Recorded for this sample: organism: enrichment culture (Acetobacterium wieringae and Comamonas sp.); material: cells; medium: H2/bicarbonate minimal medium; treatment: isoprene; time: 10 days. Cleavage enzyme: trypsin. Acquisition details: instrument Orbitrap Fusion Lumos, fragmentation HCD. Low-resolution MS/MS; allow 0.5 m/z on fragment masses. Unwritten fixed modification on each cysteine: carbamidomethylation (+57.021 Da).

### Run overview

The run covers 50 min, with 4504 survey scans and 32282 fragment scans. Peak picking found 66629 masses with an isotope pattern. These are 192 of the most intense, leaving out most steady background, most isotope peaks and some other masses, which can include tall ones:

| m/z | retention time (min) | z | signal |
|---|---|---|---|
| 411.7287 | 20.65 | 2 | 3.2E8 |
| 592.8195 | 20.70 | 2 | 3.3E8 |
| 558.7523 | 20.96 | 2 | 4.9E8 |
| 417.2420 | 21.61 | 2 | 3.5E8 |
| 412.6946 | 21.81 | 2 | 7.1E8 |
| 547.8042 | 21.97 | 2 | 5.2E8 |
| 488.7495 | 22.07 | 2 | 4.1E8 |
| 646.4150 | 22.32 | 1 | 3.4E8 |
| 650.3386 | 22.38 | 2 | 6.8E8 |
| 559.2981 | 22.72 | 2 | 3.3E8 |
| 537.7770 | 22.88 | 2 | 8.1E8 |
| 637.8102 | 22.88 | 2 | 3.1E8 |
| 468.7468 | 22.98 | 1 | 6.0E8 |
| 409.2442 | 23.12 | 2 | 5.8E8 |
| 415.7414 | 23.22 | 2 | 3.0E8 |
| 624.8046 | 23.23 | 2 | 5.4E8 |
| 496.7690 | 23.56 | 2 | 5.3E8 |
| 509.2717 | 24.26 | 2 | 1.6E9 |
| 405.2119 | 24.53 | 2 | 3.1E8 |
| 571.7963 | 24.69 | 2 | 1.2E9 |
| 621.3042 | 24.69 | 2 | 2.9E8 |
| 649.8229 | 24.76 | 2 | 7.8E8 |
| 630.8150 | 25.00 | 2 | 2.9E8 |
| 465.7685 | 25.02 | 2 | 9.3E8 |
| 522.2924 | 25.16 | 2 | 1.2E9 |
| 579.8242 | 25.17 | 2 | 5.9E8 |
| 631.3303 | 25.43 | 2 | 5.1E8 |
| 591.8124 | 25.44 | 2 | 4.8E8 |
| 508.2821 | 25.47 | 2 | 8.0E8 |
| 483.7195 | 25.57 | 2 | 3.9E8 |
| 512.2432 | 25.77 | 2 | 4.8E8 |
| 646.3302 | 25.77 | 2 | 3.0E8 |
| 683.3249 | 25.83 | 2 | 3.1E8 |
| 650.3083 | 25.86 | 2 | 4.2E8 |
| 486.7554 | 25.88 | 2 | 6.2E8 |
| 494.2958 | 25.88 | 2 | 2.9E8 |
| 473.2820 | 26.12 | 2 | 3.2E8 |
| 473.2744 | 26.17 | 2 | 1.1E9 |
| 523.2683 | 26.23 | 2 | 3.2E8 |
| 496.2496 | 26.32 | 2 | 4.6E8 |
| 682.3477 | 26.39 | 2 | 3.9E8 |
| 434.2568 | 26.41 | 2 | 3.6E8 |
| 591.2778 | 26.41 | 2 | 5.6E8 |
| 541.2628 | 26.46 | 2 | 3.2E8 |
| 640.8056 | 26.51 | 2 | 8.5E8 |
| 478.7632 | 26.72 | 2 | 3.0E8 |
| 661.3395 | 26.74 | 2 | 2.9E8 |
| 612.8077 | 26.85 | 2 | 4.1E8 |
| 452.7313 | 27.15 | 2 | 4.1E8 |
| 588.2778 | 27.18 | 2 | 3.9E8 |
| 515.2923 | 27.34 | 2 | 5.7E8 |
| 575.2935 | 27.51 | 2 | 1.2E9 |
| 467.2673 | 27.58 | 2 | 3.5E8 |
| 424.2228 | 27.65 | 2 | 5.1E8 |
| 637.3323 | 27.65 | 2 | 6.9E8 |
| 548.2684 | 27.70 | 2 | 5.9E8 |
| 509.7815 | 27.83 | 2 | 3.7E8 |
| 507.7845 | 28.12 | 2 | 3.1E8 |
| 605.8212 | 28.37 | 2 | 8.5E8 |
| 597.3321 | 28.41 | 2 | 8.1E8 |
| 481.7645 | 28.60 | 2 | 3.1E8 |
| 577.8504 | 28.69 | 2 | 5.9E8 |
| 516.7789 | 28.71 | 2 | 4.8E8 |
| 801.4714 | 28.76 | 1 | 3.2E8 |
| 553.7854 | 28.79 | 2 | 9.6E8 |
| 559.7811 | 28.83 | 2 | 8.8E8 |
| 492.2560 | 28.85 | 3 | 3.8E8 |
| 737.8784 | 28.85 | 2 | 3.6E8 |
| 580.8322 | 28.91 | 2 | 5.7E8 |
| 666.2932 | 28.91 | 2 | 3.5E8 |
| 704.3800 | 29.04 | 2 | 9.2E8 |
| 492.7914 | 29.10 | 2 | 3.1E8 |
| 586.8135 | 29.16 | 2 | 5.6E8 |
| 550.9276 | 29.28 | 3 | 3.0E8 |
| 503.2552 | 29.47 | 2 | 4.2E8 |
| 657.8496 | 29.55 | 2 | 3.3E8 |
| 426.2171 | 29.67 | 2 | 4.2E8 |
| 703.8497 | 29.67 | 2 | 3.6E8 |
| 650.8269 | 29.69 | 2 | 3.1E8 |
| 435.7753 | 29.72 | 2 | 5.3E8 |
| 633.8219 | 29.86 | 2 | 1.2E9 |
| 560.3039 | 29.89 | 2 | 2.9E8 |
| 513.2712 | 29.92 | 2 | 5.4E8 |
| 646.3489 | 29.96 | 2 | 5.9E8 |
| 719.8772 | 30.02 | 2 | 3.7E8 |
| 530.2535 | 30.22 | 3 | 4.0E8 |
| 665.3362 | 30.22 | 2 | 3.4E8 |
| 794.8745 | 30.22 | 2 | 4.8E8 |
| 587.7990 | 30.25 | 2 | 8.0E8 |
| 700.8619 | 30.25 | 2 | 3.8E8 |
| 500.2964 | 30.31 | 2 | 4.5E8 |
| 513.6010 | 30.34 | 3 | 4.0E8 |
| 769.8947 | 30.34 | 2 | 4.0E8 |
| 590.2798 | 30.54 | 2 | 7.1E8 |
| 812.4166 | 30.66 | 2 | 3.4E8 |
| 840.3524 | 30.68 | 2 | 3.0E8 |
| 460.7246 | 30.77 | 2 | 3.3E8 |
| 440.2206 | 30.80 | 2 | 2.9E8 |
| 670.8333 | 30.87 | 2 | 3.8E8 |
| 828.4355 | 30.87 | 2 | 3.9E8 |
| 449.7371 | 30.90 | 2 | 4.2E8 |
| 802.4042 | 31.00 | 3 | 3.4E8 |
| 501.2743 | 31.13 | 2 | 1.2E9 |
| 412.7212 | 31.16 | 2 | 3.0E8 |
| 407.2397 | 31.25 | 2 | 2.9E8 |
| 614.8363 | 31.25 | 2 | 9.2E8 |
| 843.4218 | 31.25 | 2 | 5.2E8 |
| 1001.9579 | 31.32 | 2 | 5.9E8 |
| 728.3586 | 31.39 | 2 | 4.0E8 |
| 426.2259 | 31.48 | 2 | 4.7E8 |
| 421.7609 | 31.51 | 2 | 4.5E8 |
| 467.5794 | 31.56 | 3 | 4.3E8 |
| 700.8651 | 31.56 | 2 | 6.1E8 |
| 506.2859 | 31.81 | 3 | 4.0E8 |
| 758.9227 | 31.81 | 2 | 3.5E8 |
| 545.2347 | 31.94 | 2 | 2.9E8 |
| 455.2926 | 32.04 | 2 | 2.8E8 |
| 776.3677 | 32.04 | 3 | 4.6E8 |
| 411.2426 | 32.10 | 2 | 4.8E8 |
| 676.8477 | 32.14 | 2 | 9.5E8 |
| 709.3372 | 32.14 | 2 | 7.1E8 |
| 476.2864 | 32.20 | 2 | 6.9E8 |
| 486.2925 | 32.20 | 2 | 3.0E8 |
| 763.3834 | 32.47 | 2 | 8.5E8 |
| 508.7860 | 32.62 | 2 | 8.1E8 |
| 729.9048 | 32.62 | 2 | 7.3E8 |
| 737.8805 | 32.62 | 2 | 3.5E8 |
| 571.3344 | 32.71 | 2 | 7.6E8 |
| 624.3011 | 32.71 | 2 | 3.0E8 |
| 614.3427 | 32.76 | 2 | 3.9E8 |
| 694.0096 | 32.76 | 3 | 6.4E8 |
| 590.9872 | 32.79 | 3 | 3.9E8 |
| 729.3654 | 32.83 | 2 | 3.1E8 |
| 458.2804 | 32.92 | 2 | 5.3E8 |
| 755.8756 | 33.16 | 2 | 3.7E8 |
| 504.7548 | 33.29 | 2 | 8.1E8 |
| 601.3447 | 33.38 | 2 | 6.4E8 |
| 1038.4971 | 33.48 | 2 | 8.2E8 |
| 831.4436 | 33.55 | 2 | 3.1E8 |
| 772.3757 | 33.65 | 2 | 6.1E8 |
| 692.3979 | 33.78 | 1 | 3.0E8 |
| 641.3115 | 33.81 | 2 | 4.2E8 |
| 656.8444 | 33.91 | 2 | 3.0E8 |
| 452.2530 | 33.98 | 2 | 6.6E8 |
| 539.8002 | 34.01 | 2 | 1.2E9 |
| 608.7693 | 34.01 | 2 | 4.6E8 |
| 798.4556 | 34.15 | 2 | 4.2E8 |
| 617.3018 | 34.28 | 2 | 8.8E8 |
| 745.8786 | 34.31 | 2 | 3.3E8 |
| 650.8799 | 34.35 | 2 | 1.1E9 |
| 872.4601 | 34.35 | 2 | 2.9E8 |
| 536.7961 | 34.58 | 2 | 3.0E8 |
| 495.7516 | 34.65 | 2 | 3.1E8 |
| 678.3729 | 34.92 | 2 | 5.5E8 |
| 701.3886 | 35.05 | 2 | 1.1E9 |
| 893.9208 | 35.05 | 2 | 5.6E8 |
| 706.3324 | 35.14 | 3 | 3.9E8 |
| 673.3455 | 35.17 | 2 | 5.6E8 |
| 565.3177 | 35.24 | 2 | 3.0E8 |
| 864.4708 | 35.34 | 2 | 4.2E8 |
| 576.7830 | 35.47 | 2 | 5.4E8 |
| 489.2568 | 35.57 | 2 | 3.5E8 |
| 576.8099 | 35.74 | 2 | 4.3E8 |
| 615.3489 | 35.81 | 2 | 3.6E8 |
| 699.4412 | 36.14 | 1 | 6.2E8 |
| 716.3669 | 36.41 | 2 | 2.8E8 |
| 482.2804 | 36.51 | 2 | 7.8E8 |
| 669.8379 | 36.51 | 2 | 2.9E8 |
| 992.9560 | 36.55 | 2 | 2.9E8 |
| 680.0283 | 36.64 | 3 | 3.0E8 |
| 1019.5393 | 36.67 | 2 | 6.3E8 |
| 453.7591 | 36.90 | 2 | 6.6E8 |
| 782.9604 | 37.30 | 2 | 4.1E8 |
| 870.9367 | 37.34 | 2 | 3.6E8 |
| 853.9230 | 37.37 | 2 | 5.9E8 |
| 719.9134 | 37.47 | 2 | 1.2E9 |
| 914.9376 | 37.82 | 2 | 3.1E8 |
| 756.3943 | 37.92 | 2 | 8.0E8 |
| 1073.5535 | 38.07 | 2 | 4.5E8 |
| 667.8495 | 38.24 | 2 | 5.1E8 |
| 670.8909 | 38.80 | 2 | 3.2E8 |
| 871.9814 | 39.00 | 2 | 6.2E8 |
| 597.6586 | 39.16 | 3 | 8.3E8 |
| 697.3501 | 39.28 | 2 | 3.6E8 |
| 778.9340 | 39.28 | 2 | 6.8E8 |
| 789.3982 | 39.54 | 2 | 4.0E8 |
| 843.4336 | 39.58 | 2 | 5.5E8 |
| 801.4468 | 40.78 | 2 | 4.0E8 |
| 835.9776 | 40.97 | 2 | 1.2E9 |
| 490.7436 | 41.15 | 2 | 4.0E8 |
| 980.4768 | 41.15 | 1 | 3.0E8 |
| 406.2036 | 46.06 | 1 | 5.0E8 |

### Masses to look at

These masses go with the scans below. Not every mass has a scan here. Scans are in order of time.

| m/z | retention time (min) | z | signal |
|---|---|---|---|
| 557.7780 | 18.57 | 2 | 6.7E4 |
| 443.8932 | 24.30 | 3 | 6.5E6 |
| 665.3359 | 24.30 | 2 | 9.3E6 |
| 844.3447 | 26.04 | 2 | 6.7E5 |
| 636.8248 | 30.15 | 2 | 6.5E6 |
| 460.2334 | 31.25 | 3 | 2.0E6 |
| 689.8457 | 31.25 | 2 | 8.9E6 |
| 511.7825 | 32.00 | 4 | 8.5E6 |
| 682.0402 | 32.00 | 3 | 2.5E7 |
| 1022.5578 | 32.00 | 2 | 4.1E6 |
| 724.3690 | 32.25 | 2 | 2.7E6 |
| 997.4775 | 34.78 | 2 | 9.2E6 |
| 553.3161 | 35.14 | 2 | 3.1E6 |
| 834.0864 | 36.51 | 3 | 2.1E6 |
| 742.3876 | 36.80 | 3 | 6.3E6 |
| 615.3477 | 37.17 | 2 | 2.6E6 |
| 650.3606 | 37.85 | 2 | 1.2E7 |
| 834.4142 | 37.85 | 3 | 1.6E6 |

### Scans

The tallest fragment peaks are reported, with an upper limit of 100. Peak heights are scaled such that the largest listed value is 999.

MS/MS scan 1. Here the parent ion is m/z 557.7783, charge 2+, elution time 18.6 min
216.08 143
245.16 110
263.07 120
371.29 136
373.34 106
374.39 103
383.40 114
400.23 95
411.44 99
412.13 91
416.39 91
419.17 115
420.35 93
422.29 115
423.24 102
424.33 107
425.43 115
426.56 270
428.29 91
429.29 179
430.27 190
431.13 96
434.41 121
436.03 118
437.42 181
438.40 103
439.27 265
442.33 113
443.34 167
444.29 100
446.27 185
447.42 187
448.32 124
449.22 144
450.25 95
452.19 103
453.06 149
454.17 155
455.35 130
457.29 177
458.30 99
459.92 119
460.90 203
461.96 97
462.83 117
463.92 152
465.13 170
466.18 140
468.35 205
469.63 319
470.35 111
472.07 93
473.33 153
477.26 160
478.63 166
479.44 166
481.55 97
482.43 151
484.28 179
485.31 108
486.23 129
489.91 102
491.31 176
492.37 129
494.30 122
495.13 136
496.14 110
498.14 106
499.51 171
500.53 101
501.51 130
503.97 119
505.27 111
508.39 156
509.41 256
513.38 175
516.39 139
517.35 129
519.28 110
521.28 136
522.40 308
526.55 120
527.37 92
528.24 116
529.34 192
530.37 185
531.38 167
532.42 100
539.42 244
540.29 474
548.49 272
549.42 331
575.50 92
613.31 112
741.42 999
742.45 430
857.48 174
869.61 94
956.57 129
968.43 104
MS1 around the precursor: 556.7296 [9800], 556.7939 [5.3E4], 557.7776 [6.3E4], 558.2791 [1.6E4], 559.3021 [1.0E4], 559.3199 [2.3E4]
Top candidate: ASSQPDRPEK (prob. 0.99)
Explained peaks: 373.34 y3, 529.34 y4, 741.42 y6, 869.61 y7, 956.57 y8, 522.40 y9 2+, 968.43 b9

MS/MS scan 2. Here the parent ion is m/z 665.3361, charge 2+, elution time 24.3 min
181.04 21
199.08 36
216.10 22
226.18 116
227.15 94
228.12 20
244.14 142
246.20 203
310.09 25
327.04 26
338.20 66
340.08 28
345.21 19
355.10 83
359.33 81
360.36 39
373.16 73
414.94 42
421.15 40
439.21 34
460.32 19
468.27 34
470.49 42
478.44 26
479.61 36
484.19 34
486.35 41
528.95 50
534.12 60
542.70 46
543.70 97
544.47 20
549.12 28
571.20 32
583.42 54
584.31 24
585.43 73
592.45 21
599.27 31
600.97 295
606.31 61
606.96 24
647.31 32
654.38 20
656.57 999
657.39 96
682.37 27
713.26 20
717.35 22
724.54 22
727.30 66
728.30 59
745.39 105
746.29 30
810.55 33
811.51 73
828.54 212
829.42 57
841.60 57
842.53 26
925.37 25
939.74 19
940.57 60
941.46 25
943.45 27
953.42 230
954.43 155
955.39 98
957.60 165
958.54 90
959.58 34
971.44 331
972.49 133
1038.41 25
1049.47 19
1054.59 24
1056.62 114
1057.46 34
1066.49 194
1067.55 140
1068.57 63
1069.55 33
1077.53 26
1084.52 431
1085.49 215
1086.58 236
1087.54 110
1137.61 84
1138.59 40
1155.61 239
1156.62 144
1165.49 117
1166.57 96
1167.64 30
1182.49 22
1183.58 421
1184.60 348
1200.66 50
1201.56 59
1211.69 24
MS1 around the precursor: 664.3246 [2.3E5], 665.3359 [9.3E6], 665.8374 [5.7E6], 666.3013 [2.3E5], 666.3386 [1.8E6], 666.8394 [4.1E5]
Top candidate: ENEESRPELVK (prob. 0.99)
Explained peaks: 246.20 y2, 359.33 y3, 585.43 y5, 828.54 y7, 957.60 y8, 1086.58 y9, 1200.66 y10, 600.97 y10 2+, 244.14 b2, 373.16 b3, 745.39 b6, 971.44 b8, 1084.52 b9, 1183.58 b10, 724.54 y6-NH3, 810.55 y7-H2O, 811.51 y7-NH3, 940.57 y8-NH3, 226.18 b2-H2O, 355.10 b3-H2O, 484.19 b4-H2O, 571.20 b5-H2O, 727.30 b6-H2O, 953.42 b8-H2O, 1066.49 b9-H2O, 1165.49 b10-H2O, 216.10 a2, 345.21 a3, 717.35 a6, 943.45 a8, 1155.61 a10, 656.57 prec-H2O 2+, 746.29 b6 M+1, 829.42 y7 M+1, 941.46 y8-NH3 M+1, 958.54 y8 M+1, 972.49 b8 M+1, 1067.55 b9-H2O M+1, 1085.49 b9 M+1, 1087.54 y9 M+1, 1184.60 b10 M+1

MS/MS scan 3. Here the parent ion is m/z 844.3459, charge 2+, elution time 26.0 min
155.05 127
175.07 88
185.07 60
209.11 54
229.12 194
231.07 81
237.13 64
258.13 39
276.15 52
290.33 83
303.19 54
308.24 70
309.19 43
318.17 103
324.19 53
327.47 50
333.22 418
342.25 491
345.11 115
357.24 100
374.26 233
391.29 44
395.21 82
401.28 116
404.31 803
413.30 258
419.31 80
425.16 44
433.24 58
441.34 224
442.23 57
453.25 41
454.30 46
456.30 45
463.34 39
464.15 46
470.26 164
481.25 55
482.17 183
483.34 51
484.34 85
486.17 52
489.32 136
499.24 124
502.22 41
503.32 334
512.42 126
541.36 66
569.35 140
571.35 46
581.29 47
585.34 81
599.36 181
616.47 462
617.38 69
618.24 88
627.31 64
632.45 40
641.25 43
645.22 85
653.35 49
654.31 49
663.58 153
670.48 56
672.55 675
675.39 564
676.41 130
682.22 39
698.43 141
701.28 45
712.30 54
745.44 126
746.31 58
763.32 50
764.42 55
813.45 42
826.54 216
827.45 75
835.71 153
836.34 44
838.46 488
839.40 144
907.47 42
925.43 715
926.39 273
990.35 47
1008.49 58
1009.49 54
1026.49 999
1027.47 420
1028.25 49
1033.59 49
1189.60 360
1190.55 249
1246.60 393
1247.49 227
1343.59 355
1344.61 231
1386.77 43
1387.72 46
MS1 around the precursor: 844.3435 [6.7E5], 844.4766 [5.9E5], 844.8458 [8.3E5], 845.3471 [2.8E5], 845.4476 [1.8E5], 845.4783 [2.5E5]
Top candidate: DDNPGYTSYGEDAQR (prob. 0.99)
Explained peaks: 175.07 y1, 303.19 y2, 374.26 y3, 489.32 y4, 618.24 y5, 675.39 y6, 838.46 y7, 925.43 y8, 463.34 y8 2+, 1026.49 y9, 1189.60 y10, 1246.60 y11, 1343.59 y12, 672.55 y12 2+, 231.07 b2, 345.11 b3, 442.23 b4, 499.24 b5, 763.32 b7, 357.24 y3-NH3, 907.47 y8-H2O, 1008.49 y9-H2O, 663.58 y12-H2O 2+, 425.16 b4-NH3, 481.25 b5-H2O, 482.17 b5-NH3, 645.22 b6-NH3, 835.71 prec-H2O 2+, 483.34 b5-NH3 M+1, 676.41 y6 M+1, 839.40 y7 M+1, 926.39 y8 M+1, 1027.47 y9 M+1, 1190.55 y10 M+1, 1247.49 y11 M+1, 1344.61 y12 M+1

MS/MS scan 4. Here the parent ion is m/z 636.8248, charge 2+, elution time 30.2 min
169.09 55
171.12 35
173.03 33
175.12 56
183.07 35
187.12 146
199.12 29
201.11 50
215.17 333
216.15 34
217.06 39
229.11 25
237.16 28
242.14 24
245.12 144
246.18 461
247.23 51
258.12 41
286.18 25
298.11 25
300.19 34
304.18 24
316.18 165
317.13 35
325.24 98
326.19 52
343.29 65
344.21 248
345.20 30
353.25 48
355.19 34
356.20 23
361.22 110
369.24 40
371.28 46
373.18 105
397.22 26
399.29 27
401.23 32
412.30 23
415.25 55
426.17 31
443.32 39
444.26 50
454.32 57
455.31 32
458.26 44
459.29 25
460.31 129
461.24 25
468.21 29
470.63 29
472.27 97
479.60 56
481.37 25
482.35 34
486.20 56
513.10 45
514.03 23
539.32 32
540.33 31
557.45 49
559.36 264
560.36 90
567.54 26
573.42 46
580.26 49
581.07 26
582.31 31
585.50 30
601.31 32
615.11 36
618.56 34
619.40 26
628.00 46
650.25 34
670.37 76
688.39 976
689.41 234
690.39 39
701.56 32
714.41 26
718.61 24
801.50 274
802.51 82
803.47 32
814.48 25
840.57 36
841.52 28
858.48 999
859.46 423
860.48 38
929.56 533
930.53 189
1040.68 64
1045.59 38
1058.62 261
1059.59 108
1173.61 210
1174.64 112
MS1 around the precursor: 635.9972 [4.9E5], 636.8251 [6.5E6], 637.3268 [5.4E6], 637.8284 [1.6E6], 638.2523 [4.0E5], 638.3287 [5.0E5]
Top candidate: VDEAGIEVVDAR (prob. 0.99)
Explained peaks: 175.12 y1, 246.18 y2, 361.22 y3, 460.31 y4, 559.36 y5, 688.39 y6, 801.50 y7, 858.48 y8, 929.56 y9, 1058.62 y10, 1173.61 y11, 215.17 b2, 344.21 b3, 415.25 b4, 472.27 b5, 714.41 b7, 443.32 y4-NH3, 670.37 y6-H2O, 840.57 y8-H2O, 1040.68 y10-H2O, 397.22 b4-H2O, 454.32 b5-H2O, 187.12 a2, 316.18 a3, 444.26 a5, 461.24 y4 M+1, 560.36 y5 M+1, 689.41 y6 M+1, 802.51 y7 M+1, 859.46 y8 M+1, 930.53 y9 M+1, 1059.59 y10 M+1, 1174.64 y11 M+1

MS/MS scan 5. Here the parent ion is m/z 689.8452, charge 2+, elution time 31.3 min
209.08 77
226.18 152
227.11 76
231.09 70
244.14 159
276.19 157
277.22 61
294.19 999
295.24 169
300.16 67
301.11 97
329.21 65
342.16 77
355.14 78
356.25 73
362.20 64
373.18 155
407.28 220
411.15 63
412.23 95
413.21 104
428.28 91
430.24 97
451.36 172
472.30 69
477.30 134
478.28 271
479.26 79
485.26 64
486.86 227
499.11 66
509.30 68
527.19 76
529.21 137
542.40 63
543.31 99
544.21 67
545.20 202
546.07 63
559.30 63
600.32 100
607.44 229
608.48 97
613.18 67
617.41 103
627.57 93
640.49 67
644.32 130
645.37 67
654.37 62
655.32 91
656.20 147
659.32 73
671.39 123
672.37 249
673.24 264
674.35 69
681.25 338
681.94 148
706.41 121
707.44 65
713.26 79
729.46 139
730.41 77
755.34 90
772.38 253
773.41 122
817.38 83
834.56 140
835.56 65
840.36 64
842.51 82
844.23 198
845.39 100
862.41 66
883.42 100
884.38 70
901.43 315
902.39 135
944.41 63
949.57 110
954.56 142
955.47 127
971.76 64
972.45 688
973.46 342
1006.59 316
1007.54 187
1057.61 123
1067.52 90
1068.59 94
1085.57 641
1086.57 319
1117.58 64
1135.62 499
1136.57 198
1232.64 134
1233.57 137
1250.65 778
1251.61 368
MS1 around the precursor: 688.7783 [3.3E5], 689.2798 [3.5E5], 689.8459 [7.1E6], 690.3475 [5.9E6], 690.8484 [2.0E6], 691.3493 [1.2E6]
Top candidate: KDEGDQVEAIFK (prob. 0.99)
Explained peaks: 294.19 y2, 407.28 y3, 478.28 y4, 607.44 y5, 706.41 y6, 834.56 y7, 949.57 y8, 1006.59 y9, 1135.62 y10, 1250.65 y11, 244.14 b2, 373.18 b3, 430.24 b4, 545.20 b5, 673.24 b6, 772.38 b7, 901.43 b8, 451.36 b8 2+, 972.45 b9, 486.86 b9 2+, 1085.57 b10, 1232.64 b11, 276.19 y2-H2O, 1117.58 y10-H2O, 1233.57 y11-NH3, 226.18 b2-H2O, 355.14 b3-H2O, 412.23 b4-H2O, 413.21 b4-NH3, 527.19 b5-H2O, 655.32 b6-H2O, 656.20 b6-NH3, 755.34 b7-NH3, 883.42 b8-H2O, 1067.52 b10-H2O, 1068.59 b10-NH3, 681.25 prec-H2O 2+, 479.26 y4 M+1, 546.07 b5 M+1, 608.48 y5 M+1, 674.35 b6 M+1, 707.44 y6 M+1, 773.41 b7 M+1, 835.56 y7 M+1, 902.39 b8 M+1, 973.46 b9 M+1, 1007.54 y9 M+1, 1086.57 b10 M+1, 1136.57 y10 M+1, 1251.61 y11 M+1

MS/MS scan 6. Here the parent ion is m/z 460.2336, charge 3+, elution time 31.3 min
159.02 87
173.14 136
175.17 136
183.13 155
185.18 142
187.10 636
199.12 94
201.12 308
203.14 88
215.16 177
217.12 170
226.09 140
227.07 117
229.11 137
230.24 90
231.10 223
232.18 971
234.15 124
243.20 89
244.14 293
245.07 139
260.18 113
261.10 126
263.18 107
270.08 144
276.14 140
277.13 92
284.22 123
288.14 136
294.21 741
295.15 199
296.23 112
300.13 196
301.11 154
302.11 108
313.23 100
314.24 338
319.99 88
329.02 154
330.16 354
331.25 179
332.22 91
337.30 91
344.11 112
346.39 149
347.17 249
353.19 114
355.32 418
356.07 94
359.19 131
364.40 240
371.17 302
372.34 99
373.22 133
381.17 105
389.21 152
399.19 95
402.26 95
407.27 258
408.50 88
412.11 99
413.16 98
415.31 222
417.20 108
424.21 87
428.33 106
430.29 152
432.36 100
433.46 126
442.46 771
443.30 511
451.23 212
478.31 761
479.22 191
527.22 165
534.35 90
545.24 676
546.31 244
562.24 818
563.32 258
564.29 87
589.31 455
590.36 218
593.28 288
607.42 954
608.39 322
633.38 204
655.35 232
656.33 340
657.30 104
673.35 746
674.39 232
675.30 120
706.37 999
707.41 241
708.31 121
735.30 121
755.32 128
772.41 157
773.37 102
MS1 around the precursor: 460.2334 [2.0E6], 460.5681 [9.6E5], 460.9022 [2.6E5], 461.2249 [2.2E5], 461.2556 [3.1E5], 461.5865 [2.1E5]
Same neutral mass as scan 5, in a different charge state and at about the same time. The peaks in common include that scan's b6, b7, b8 2+, y2, y3, y4, y5 and y6.
Top candidate: KDEGDQVEAIFK (prob. 0.99)
Explained peaks: 294.21 y2, 407.27 y3, 478.31 y4, 607.42 y5, 706.37 y6, 244.14 b2, 373.22 b3, 187.10 b3 2+, 430.29 b4, 545.24 b5, 673.35 b6, 337.30 b6 2+, 772.41 b7, 451.23 b8 2+, 276.14 y2-H2O, 226.09 b2-H2O, 527.22 b5-H2O, 479.22 y4 M+1, 546.31 b5 M+1, 608.39 y5 M+1, 674.39 b6 M+1, 707.41 y6 M+1, 773.37 b7 M+1

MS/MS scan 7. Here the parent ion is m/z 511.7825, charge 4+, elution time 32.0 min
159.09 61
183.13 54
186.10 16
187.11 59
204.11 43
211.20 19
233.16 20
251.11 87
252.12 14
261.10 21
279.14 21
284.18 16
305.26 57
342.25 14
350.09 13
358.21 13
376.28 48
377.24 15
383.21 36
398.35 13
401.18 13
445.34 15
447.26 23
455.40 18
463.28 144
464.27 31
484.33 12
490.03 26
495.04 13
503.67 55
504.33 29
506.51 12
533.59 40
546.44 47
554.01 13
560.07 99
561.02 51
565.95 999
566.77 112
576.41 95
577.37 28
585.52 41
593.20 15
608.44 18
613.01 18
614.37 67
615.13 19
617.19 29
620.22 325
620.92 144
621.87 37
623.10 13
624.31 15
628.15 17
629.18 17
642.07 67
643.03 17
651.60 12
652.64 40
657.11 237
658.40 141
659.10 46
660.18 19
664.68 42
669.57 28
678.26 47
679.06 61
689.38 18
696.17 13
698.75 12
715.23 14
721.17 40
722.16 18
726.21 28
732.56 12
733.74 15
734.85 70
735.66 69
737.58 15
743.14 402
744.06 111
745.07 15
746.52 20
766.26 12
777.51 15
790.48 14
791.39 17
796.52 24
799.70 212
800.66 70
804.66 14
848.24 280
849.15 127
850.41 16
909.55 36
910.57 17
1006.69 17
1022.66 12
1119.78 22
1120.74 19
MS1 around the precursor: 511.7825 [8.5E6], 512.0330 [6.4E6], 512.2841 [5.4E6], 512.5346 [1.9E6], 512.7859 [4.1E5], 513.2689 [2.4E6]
Top candidate: ADYPIGDKRPELILSATGK (prob. 0.99)
Explained peaks: 204.11 y2, 305.26 y3, 376.28 y4, 463.28 y5, 576.41 y6, 657.11 y12 2+, 743.14 y14 2+, 799.70 y15 2+, 848.24 y16 2+, 565.95 y16 3+, 620.22 y17 3+, 658.40 y18 3+, 447.26 b4, 617.19 b6, 159.09 a2, 377.24 y4 M+1, 464.27 y5 M+1, 577.37 y6 M+1

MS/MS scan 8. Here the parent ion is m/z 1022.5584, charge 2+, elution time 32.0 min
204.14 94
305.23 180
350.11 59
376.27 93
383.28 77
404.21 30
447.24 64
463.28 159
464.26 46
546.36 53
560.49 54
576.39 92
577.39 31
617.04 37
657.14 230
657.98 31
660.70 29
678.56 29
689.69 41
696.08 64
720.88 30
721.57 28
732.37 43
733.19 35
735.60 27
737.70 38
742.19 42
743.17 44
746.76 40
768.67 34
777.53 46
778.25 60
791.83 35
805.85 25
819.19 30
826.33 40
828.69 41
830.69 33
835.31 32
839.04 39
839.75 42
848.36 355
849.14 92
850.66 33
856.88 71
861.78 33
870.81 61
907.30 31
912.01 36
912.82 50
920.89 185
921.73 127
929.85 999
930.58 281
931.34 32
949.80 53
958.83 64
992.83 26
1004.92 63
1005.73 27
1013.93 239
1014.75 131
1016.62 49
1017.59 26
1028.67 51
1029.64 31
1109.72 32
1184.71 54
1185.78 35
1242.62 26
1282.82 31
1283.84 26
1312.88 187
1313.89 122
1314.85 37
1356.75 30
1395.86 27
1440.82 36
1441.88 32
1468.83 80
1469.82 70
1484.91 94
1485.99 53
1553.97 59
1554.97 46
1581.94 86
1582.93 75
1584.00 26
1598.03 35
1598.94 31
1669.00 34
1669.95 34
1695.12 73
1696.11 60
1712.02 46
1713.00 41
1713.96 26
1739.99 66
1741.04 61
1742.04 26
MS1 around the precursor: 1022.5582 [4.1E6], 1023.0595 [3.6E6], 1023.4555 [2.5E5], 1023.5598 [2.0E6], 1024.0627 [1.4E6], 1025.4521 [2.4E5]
The same neutral mass as scan 7, at another charge and at about the same time. Shared peaks include scan 7's b4, y2, y3, y4, y5, y6, y12 2+ and y16 2+.
Top candidate: ADYPIGDKRPELILSATGK (prob. 0.99)
Explained peaks: 204.14 y2, 305.23 y3, 376.27 y4, 463.28 y5, 576.39 y6, 1028.67 y10, 1184.71 y11, 1312.88 y12, 657.14 y12 2+, 1484.91 y14, 1598.03 y15, 1695.12 y16, 848.36 y16 2+, 929.85 y17 2+, 350.11 b3, 447.24 b4, 732.37 b7, 1016.62 b9, 1242.62 b11, 1468.83 b13, 1581.94 b14, 1669.00 b15, 1739.99 b16, 1440.82 a13, 1712.02 a16, 1013.93 prec-H2O 2+, 464.26 y5 M+1, 577.39 y6 M+1, 1017.59 b9 M+1, 1029.64 y10 M+1, 1185.78 y11 M+1, 1313.89 y12 M+1, 1469.82 b13 M+1, 1485.99 y14 M+1, 1582.93 b14 M+1, 1598.94 y15 M+1, 1669.95 b15 M+1, 1696.11 y16 M+1, 1741.04 b16 M+1

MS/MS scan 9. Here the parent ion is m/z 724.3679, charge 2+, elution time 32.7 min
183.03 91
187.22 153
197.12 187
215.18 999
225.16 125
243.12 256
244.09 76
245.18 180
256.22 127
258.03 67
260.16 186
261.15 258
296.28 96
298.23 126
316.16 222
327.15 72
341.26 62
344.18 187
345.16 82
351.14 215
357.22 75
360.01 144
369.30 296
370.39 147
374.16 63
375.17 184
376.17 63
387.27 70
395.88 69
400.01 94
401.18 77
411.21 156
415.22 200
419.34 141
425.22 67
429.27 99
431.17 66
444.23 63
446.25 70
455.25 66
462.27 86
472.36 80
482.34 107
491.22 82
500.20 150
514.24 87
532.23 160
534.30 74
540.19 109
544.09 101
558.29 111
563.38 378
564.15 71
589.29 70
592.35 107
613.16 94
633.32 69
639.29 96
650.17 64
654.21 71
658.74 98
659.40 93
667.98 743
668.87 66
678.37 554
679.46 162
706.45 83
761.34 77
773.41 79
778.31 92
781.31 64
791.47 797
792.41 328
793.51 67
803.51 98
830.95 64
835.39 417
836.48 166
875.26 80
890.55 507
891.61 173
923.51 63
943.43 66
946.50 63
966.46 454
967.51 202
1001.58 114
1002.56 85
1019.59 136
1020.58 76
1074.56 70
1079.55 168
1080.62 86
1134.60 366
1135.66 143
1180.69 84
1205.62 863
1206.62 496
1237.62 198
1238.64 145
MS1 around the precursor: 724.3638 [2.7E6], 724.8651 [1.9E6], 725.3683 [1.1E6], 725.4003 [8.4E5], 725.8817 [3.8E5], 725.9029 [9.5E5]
Top candidate: IPGTIMGGETMVGGK (prob. 0.99)
Explained peaks: 261.15 y3, 491.22 y5, 592.35 y6, 778.31 y8, 835.39 y9, 966.46 y10, 1079.55 y11, 1180.69 y12, 1237.62 y13, 667.98 y14 2+, 369.30 b4, 482.34 b5, 243.12 y3-H2O, 761.34 y8-NH3, 351.14 b4-H2O, 341.26 a4, 836.48 y9 M+1, 967.51 y10 M+1, 1080.62 y11 M+1, 1238.64 y13 M+1

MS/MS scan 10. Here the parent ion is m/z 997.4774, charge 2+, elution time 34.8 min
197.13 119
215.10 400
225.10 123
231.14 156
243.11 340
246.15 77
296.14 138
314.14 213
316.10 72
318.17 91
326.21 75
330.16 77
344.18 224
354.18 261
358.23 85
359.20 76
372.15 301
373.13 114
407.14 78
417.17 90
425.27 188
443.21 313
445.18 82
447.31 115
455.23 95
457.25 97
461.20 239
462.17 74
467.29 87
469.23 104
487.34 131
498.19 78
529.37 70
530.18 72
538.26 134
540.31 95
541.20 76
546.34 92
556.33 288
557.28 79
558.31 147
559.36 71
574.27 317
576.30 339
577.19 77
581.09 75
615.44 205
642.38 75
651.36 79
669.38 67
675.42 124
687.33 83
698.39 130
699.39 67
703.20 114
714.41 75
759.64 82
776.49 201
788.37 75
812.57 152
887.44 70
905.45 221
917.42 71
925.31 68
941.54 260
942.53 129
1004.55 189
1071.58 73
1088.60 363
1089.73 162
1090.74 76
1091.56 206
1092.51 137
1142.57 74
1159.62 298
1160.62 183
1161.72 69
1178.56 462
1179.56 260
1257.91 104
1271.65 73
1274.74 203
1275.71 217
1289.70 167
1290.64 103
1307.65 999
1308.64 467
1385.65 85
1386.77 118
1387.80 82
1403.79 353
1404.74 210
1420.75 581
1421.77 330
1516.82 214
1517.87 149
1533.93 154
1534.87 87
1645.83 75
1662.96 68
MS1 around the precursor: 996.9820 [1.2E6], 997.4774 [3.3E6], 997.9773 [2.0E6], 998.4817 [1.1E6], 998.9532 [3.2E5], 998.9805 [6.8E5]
Top candidate: ETTELIESSVETVEEGNK (prob. 0.99)
Explained peaks: 318.17 y3, 447.31 y4, 576.30 y5, 675.42 y6, 776.49 y7, 905.45 y8, 1004.55 y9, 1091.56 y10, 1178.56 y11, 1307.65 y12, 1420.75 y13, 1533.93 y14, 1662.96 y15, 231.14 b2, 461.20 b4, 574.27 b5, 687.33 b6, 243.11 y2-H2O, 558.31 y5-H2O, 887.44 y8-H2O, 1645.83 y15-NH3, 314.14 b3-H2O, 443.21 b4-H2O, 556.33 b5-H2O, 669.38 b6-H2O, 1071.58 b10-H2O, 788.37 a7, 546.34 a5 or y10 2+, 462.17 b4 M+1, 577.19 y5 M+1, 1092.51 y10 M+1, 1179.56 y11 M+1, 1308.64 y12 M+1, 1421.77 y13 M+1, 1534.87 y14 M+1

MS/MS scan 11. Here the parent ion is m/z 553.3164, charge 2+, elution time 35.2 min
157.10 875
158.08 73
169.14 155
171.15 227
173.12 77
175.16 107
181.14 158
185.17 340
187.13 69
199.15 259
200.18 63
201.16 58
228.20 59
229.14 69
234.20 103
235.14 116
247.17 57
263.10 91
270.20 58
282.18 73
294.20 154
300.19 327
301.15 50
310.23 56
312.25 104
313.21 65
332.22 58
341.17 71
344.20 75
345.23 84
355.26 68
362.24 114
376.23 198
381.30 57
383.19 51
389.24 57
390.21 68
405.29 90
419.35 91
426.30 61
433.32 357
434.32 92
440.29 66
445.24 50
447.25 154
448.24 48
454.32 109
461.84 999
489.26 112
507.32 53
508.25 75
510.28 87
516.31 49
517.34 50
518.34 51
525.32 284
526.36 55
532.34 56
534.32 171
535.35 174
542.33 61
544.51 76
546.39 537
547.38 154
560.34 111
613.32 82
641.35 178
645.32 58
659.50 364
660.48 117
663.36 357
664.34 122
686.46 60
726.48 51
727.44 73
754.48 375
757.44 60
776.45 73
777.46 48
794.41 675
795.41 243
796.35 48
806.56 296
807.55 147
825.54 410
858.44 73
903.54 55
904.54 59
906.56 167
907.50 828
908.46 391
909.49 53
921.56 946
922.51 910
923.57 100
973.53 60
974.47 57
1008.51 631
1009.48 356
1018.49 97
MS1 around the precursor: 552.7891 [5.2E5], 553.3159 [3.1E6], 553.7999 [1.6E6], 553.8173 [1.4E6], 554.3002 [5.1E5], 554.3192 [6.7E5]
Top candidate: AIDFIIAQSK (prob. 0.99)
Explained peaks: 234.20 y2, 362.24 y3, 433.32 y4, 546.39 y5, 659.50 y6, 806.56 y7, 921.56 y8, 185.17 b2, 300.19 b3, 447.25 b4, 560.34 b5, 344.20 y3-H2O, 345.23 y3-NH3, 903.54 y8-H2O, 904.54 y8-NH3, 282.18 b3-H2O, 542.33 b5-H2O, 726.48 b7-H2O, 157.10 a2, 419.35 a4, 532.34 a5, 434.32 y4 M+1, 448.24 b4 M+1, 547.38 y5 M+1, 660.48 y6 M+1, 807.55 y7 M+1

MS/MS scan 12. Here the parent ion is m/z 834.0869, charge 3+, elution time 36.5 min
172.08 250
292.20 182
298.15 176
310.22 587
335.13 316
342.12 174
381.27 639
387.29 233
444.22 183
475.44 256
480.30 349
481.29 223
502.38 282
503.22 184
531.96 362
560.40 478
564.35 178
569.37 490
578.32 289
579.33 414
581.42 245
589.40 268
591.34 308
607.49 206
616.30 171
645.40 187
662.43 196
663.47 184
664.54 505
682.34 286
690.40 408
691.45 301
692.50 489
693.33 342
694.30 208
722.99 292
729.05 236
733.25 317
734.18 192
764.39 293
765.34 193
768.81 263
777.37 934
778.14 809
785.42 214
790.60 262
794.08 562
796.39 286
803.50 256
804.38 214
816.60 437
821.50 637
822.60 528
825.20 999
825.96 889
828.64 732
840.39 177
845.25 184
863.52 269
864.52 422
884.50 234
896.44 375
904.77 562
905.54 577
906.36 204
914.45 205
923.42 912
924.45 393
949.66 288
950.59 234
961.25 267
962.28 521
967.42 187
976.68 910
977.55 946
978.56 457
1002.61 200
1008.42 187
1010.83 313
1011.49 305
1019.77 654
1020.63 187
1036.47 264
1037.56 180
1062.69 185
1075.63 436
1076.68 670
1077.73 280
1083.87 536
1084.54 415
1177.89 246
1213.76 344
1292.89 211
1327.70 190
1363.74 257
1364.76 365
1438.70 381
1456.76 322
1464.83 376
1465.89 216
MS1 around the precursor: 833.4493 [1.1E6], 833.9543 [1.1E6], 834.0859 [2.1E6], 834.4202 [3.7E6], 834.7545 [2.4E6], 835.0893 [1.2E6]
Top candidate: NGYKDDTELTADDLKEIVVAYK (prob. 0.99)
Explained peaks: 310.22 y2, 381.27 y3, 480.30 y4, 579.33 y5, 692.50 y6, 821.50 y7, 949.66 y8, 475.44 y8 2+, 1062.69 y9, 531.96 y9 2+, 589.40 y10 2+, 1292.89 y11, 1363.74 y12, 682.34 y12 2+, 1464.83 y13, 733.25 y13 2+, 904.77 y16 2+, 962.28 y17 2+, 1019.77 y18 2+, 1083.87 y19 2+, 722.99 y19 3+, 796.39 y21 3+, 172.08 b2, 335.13 b3, 578.32 b5, 923.42 b8, 1036.47 b9, 569.37 b10 2+, 662.43 b12 2+, 1438.70 b13, 840.39 b15 2+, 1011.49 b18 2+, 292.20 y2-H2O, 803.50 y7-H2O, 777.37 y20 3+ or b7-NH3, 1177.89 b21 2+ or y10, 924.45 b8 M+1, 1037.56 b9 M+1, 1465.89 y13 M+1

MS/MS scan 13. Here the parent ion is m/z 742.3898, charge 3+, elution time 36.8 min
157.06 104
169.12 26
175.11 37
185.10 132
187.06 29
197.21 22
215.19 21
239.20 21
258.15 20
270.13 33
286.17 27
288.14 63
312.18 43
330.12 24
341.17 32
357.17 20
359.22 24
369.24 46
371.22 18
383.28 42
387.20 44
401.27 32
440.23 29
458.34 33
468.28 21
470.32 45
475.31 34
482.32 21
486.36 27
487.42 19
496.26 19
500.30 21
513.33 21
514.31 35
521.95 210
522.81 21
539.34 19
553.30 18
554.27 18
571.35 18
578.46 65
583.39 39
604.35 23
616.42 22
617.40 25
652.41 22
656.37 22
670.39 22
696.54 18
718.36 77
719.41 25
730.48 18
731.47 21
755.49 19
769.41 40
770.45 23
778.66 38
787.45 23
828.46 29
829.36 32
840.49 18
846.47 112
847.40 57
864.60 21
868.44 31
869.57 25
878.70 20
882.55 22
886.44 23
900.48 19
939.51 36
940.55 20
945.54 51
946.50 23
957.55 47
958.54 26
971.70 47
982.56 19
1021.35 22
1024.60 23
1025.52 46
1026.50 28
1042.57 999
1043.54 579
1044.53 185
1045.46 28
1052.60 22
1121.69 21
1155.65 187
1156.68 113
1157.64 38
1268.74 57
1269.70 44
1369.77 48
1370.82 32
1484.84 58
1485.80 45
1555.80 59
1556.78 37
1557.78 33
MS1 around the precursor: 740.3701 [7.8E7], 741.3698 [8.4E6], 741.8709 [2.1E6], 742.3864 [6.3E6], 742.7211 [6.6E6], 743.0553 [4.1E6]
Top candidate: LAVGETVADTLLPVQNEYHR (prob. 0.99)
Explained peaks: 175.11 y1, 312.18 y2, 475.31 y3, 604.35 y4, 718.36 y5, 846.47 y6, 945.54 y7, 1042.57 y8, 521.95 y8 2+, 1155.65 y9, 1268.74 y10, 1369.77 y11, 1484.84 y12, 1555.80 y13, 878.70 y15 2+, 971.70 y17 2+, 185.10 b2, 470.32 b5, 571.35 b6, 670.39 b7, 957.55 b10, 1024.60 y8-H2O, 1025.52 y8-NH3, 652.41 b7-H2O, 939.51 b10-H2O, 1052.60 b11-H2O, 719.41 y5 M+1, 847.40 y6 M+1, 940.55 b10-H2O M+1, 946.50 y7 M+1, 958.54 b10 M+1, 1026.50 y8-NH3 M+1, 1043.54 y8 M+1, 1156.68 y9 M+1, 1269.70 y10 M+1, 1370.82 y11 M+1, 1485.80 y12 M+1, 1556.78 y13 M+1

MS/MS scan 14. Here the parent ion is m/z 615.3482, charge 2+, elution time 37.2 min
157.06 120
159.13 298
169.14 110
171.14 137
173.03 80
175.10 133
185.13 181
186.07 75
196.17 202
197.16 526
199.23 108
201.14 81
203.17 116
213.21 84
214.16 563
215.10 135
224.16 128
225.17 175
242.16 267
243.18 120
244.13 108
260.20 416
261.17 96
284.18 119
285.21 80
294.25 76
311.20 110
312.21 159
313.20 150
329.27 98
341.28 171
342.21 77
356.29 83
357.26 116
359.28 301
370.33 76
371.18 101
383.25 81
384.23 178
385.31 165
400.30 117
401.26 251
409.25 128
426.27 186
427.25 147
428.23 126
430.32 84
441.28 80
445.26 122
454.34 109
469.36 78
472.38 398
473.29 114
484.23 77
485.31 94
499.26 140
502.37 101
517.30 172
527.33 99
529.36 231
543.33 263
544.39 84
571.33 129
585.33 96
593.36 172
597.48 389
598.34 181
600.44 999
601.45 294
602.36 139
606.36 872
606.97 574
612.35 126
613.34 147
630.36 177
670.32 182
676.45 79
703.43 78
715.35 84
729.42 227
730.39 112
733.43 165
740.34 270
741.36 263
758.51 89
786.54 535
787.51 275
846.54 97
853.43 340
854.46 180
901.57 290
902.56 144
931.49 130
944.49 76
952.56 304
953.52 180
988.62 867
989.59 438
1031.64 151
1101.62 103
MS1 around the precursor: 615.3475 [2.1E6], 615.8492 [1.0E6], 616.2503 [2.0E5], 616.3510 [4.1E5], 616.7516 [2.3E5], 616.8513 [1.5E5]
Top candidate: QLSDWGAIVIK (prob. 0.99)
Explained peaks: 260.20 y2, 359.28 y3, 472.38 y4, 543.33 y5, 600.44 y6, 786.54 y7, 901.57 y8, 988.62 y9, 1101.62 y10, 242.16 b2, 329.27 b3, 630.36 b5, 341.28 y3-H2O, 454.34 y4-H2O, 224.16 b2-H2O, 225.17 b2-NH3, 311.20 b3-H2O, 312.21 b3-NH3, 426.27 b4-H2O, 612.35 b5-H2O, 613.34 b5-NH3, 670.32 b6-NH3, 740.34 b7-H2O, 853.43 b8-H2O, 952.56 b9-H2O, 214.16 a2, 606.36 prec-H2O 2+, 159.13 imm(W), 473.29 y4 M+1, 544.39 y5 M+1, 601.45 y6 M+1, 787.51 y7 M+1, 902.56 y8 M+1, 989.59 y9 M+1

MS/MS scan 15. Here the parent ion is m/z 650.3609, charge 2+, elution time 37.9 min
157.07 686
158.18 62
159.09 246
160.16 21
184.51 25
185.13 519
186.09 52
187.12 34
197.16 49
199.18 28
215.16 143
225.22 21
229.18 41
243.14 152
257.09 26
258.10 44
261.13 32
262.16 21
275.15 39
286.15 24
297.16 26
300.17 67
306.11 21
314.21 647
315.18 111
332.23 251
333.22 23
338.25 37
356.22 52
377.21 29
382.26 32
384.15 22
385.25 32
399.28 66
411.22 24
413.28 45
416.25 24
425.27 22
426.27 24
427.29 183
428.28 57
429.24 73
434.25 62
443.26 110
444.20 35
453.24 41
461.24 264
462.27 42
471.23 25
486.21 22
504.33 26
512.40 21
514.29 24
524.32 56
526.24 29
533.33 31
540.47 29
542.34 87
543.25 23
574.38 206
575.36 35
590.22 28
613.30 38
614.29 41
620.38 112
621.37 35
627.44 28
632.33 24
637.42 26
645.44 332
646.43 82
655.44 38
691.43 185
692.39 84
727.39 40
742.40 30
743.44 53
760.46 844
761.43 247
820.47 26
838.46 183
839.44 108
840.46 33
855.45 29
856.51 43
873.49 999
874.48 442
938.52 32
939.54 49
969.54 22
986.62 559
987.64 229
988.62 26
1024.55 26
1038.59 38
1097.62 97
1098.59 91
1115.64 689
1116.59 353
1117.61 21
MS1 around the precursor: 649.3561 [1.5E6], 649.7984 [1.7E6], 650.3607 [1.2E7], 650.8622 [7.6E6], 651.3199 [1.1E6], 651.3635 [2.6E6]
Top candidate: AIEIIDALEGQK (prob. 0.99)
Explained peaks: 275.15 y2, 332.23 y3, 461.24 y4, 574.38 y5, 645.44 y6, 760.46 y7, 873.49 y8, 986.62 y9, 1115.64 y10, 185.13 b2, 314.21 b3, 427.29 b4, 540.47 b5, 655.44 b6, 443.26 y4-H2O, 742.40 y7-H2O, 743.44 y7-NH3, 855.45 y8-H2O, 856.51 y8-NH3, 969.54 y9-NH3, 1097.62 y10-H2O, 637.42 b6-H2O, 157.07 a2, 286.15 a3, 399.28 a4, 512.40 a5, 428.28 b4 M+1, 462.27 y4 M+1, 575.36 y5 M+1, 646.43 y6 M+1, 761.43 y7 M+1, 874.48 y8 M+1, 987.64 y9 M+1, 1116.59 y10 M+1

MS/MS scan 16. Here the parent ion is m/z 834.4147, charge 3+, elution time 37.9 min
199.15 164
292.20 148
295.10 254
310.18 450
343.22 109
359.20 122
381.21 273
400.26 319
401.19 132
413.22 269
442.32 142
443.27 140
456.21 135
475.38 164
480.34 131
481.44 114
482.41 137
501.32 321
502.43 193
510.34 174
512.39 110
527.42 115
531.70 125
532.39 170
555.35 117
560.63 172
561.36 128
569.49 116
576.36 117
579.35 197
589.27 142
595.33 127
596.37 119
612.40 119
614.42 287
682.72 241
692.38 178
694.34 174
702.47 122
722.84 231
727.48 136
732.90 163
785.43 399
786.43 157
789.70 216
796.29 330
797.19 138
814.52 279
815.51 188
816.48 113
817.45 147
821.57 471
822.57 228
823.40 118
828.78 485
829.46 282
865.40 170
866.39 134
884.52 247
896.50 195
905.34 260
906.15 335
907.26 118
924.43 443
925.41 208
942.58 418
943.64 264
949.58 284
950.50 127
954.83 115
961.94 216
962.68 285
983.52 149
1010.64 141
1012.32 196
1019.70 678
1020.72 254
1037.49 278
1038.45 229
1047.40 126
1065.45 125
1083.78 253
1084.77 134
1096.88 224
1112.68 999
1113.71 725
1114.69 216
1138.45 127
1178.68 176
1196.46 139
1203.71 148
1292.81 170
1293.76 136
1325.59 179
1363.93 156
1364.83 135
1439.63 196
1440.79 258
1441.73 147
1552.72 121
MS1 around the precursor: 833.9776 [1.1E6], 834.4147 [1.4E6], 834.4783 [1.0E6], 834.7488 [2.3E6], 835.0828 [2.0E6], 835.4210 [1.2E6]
Relative to scan 12, this peptide measures about 0.98 Da heavier. The peaks in common include that scan's y8, y8 2+, y11, y12 2+, y13 2+, y18 2+, y19 2+ and y21 3+.
Top candidate: N[Deamidated]GYKDDTELTADDLKEIVVAYK (prob. 0.95)
Explained peaks: 310.18 y2, 381.21 y3, 480.34 y4, 579.35 y5, 692.38 y6, 821.57 y7, 949.58 y8, 475.38 y8 2+, 1292.81 y11, 682.72 y12 2+, 732.90 y13 2+, 789.70 y14 2+, 1019.70 y18 2+, 1083.78 y19 2+, 796.29 y21 3+, 694.34 b6, 924.43 b8, 1037.49 b9, 1138.45 b10, 1439.63 b13, 1552.72 b14, 905.34 b16 2+, 1096.88 b20 2+, 292.20 y2-H2O, 961.94 b17 2+ or y17 2+, 828.78 prec-H2O 3+, 822.57 y7 M+1, 925.41 b8 M+1, 950.50 y8 M+1, 1038.45 b9 M+1, 1293.76 y11 M+1

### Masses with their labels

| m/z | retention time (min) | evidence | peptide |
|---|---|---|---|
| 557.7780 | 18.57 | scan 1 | ASSQPDRPEK |
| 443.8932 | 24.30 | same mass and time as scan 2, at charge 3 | ENEESRPELVK |
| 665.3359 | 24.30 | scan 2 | ENEESRPELVK |
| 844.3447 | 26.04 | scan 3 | DDNPGYTSYGEDAQR |
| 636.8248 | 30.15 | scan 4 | VDEAGIEVVDAR |
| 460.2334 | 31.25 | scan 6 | KDEGDQVEAIFK |
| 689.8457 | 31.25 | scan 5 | KDEGDQVEAIFK |
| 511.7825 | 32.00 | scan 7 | ADYPIGDKRPELILSATGK |
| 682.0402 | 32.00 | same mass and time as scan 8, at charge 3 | ADYPIGDKRPELILSATGK |
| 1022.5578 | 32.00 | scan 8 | ADYPIGDKRPELILSATGK |
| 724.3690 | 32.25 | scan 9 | IPGTIMGGETMVGGK |
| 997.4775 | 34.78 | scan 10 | ETTELIESSVETVEEGNK |
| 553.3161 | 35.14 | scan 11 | AIDFIIAQSK |
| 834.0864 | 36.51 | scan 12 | NGYKDDTELTADDLKEIVVAYK |
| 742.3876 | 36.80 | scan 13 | LAVGETVADTLLPVQNEYHR |
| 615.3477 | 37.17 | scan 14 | QLSDWGAIVIK |
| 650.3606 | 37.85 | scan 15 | AIEIIDALEGQK |
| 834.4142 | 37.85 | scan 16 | N[Deamidated]GYKDDTELTADDLKEIVVAYK |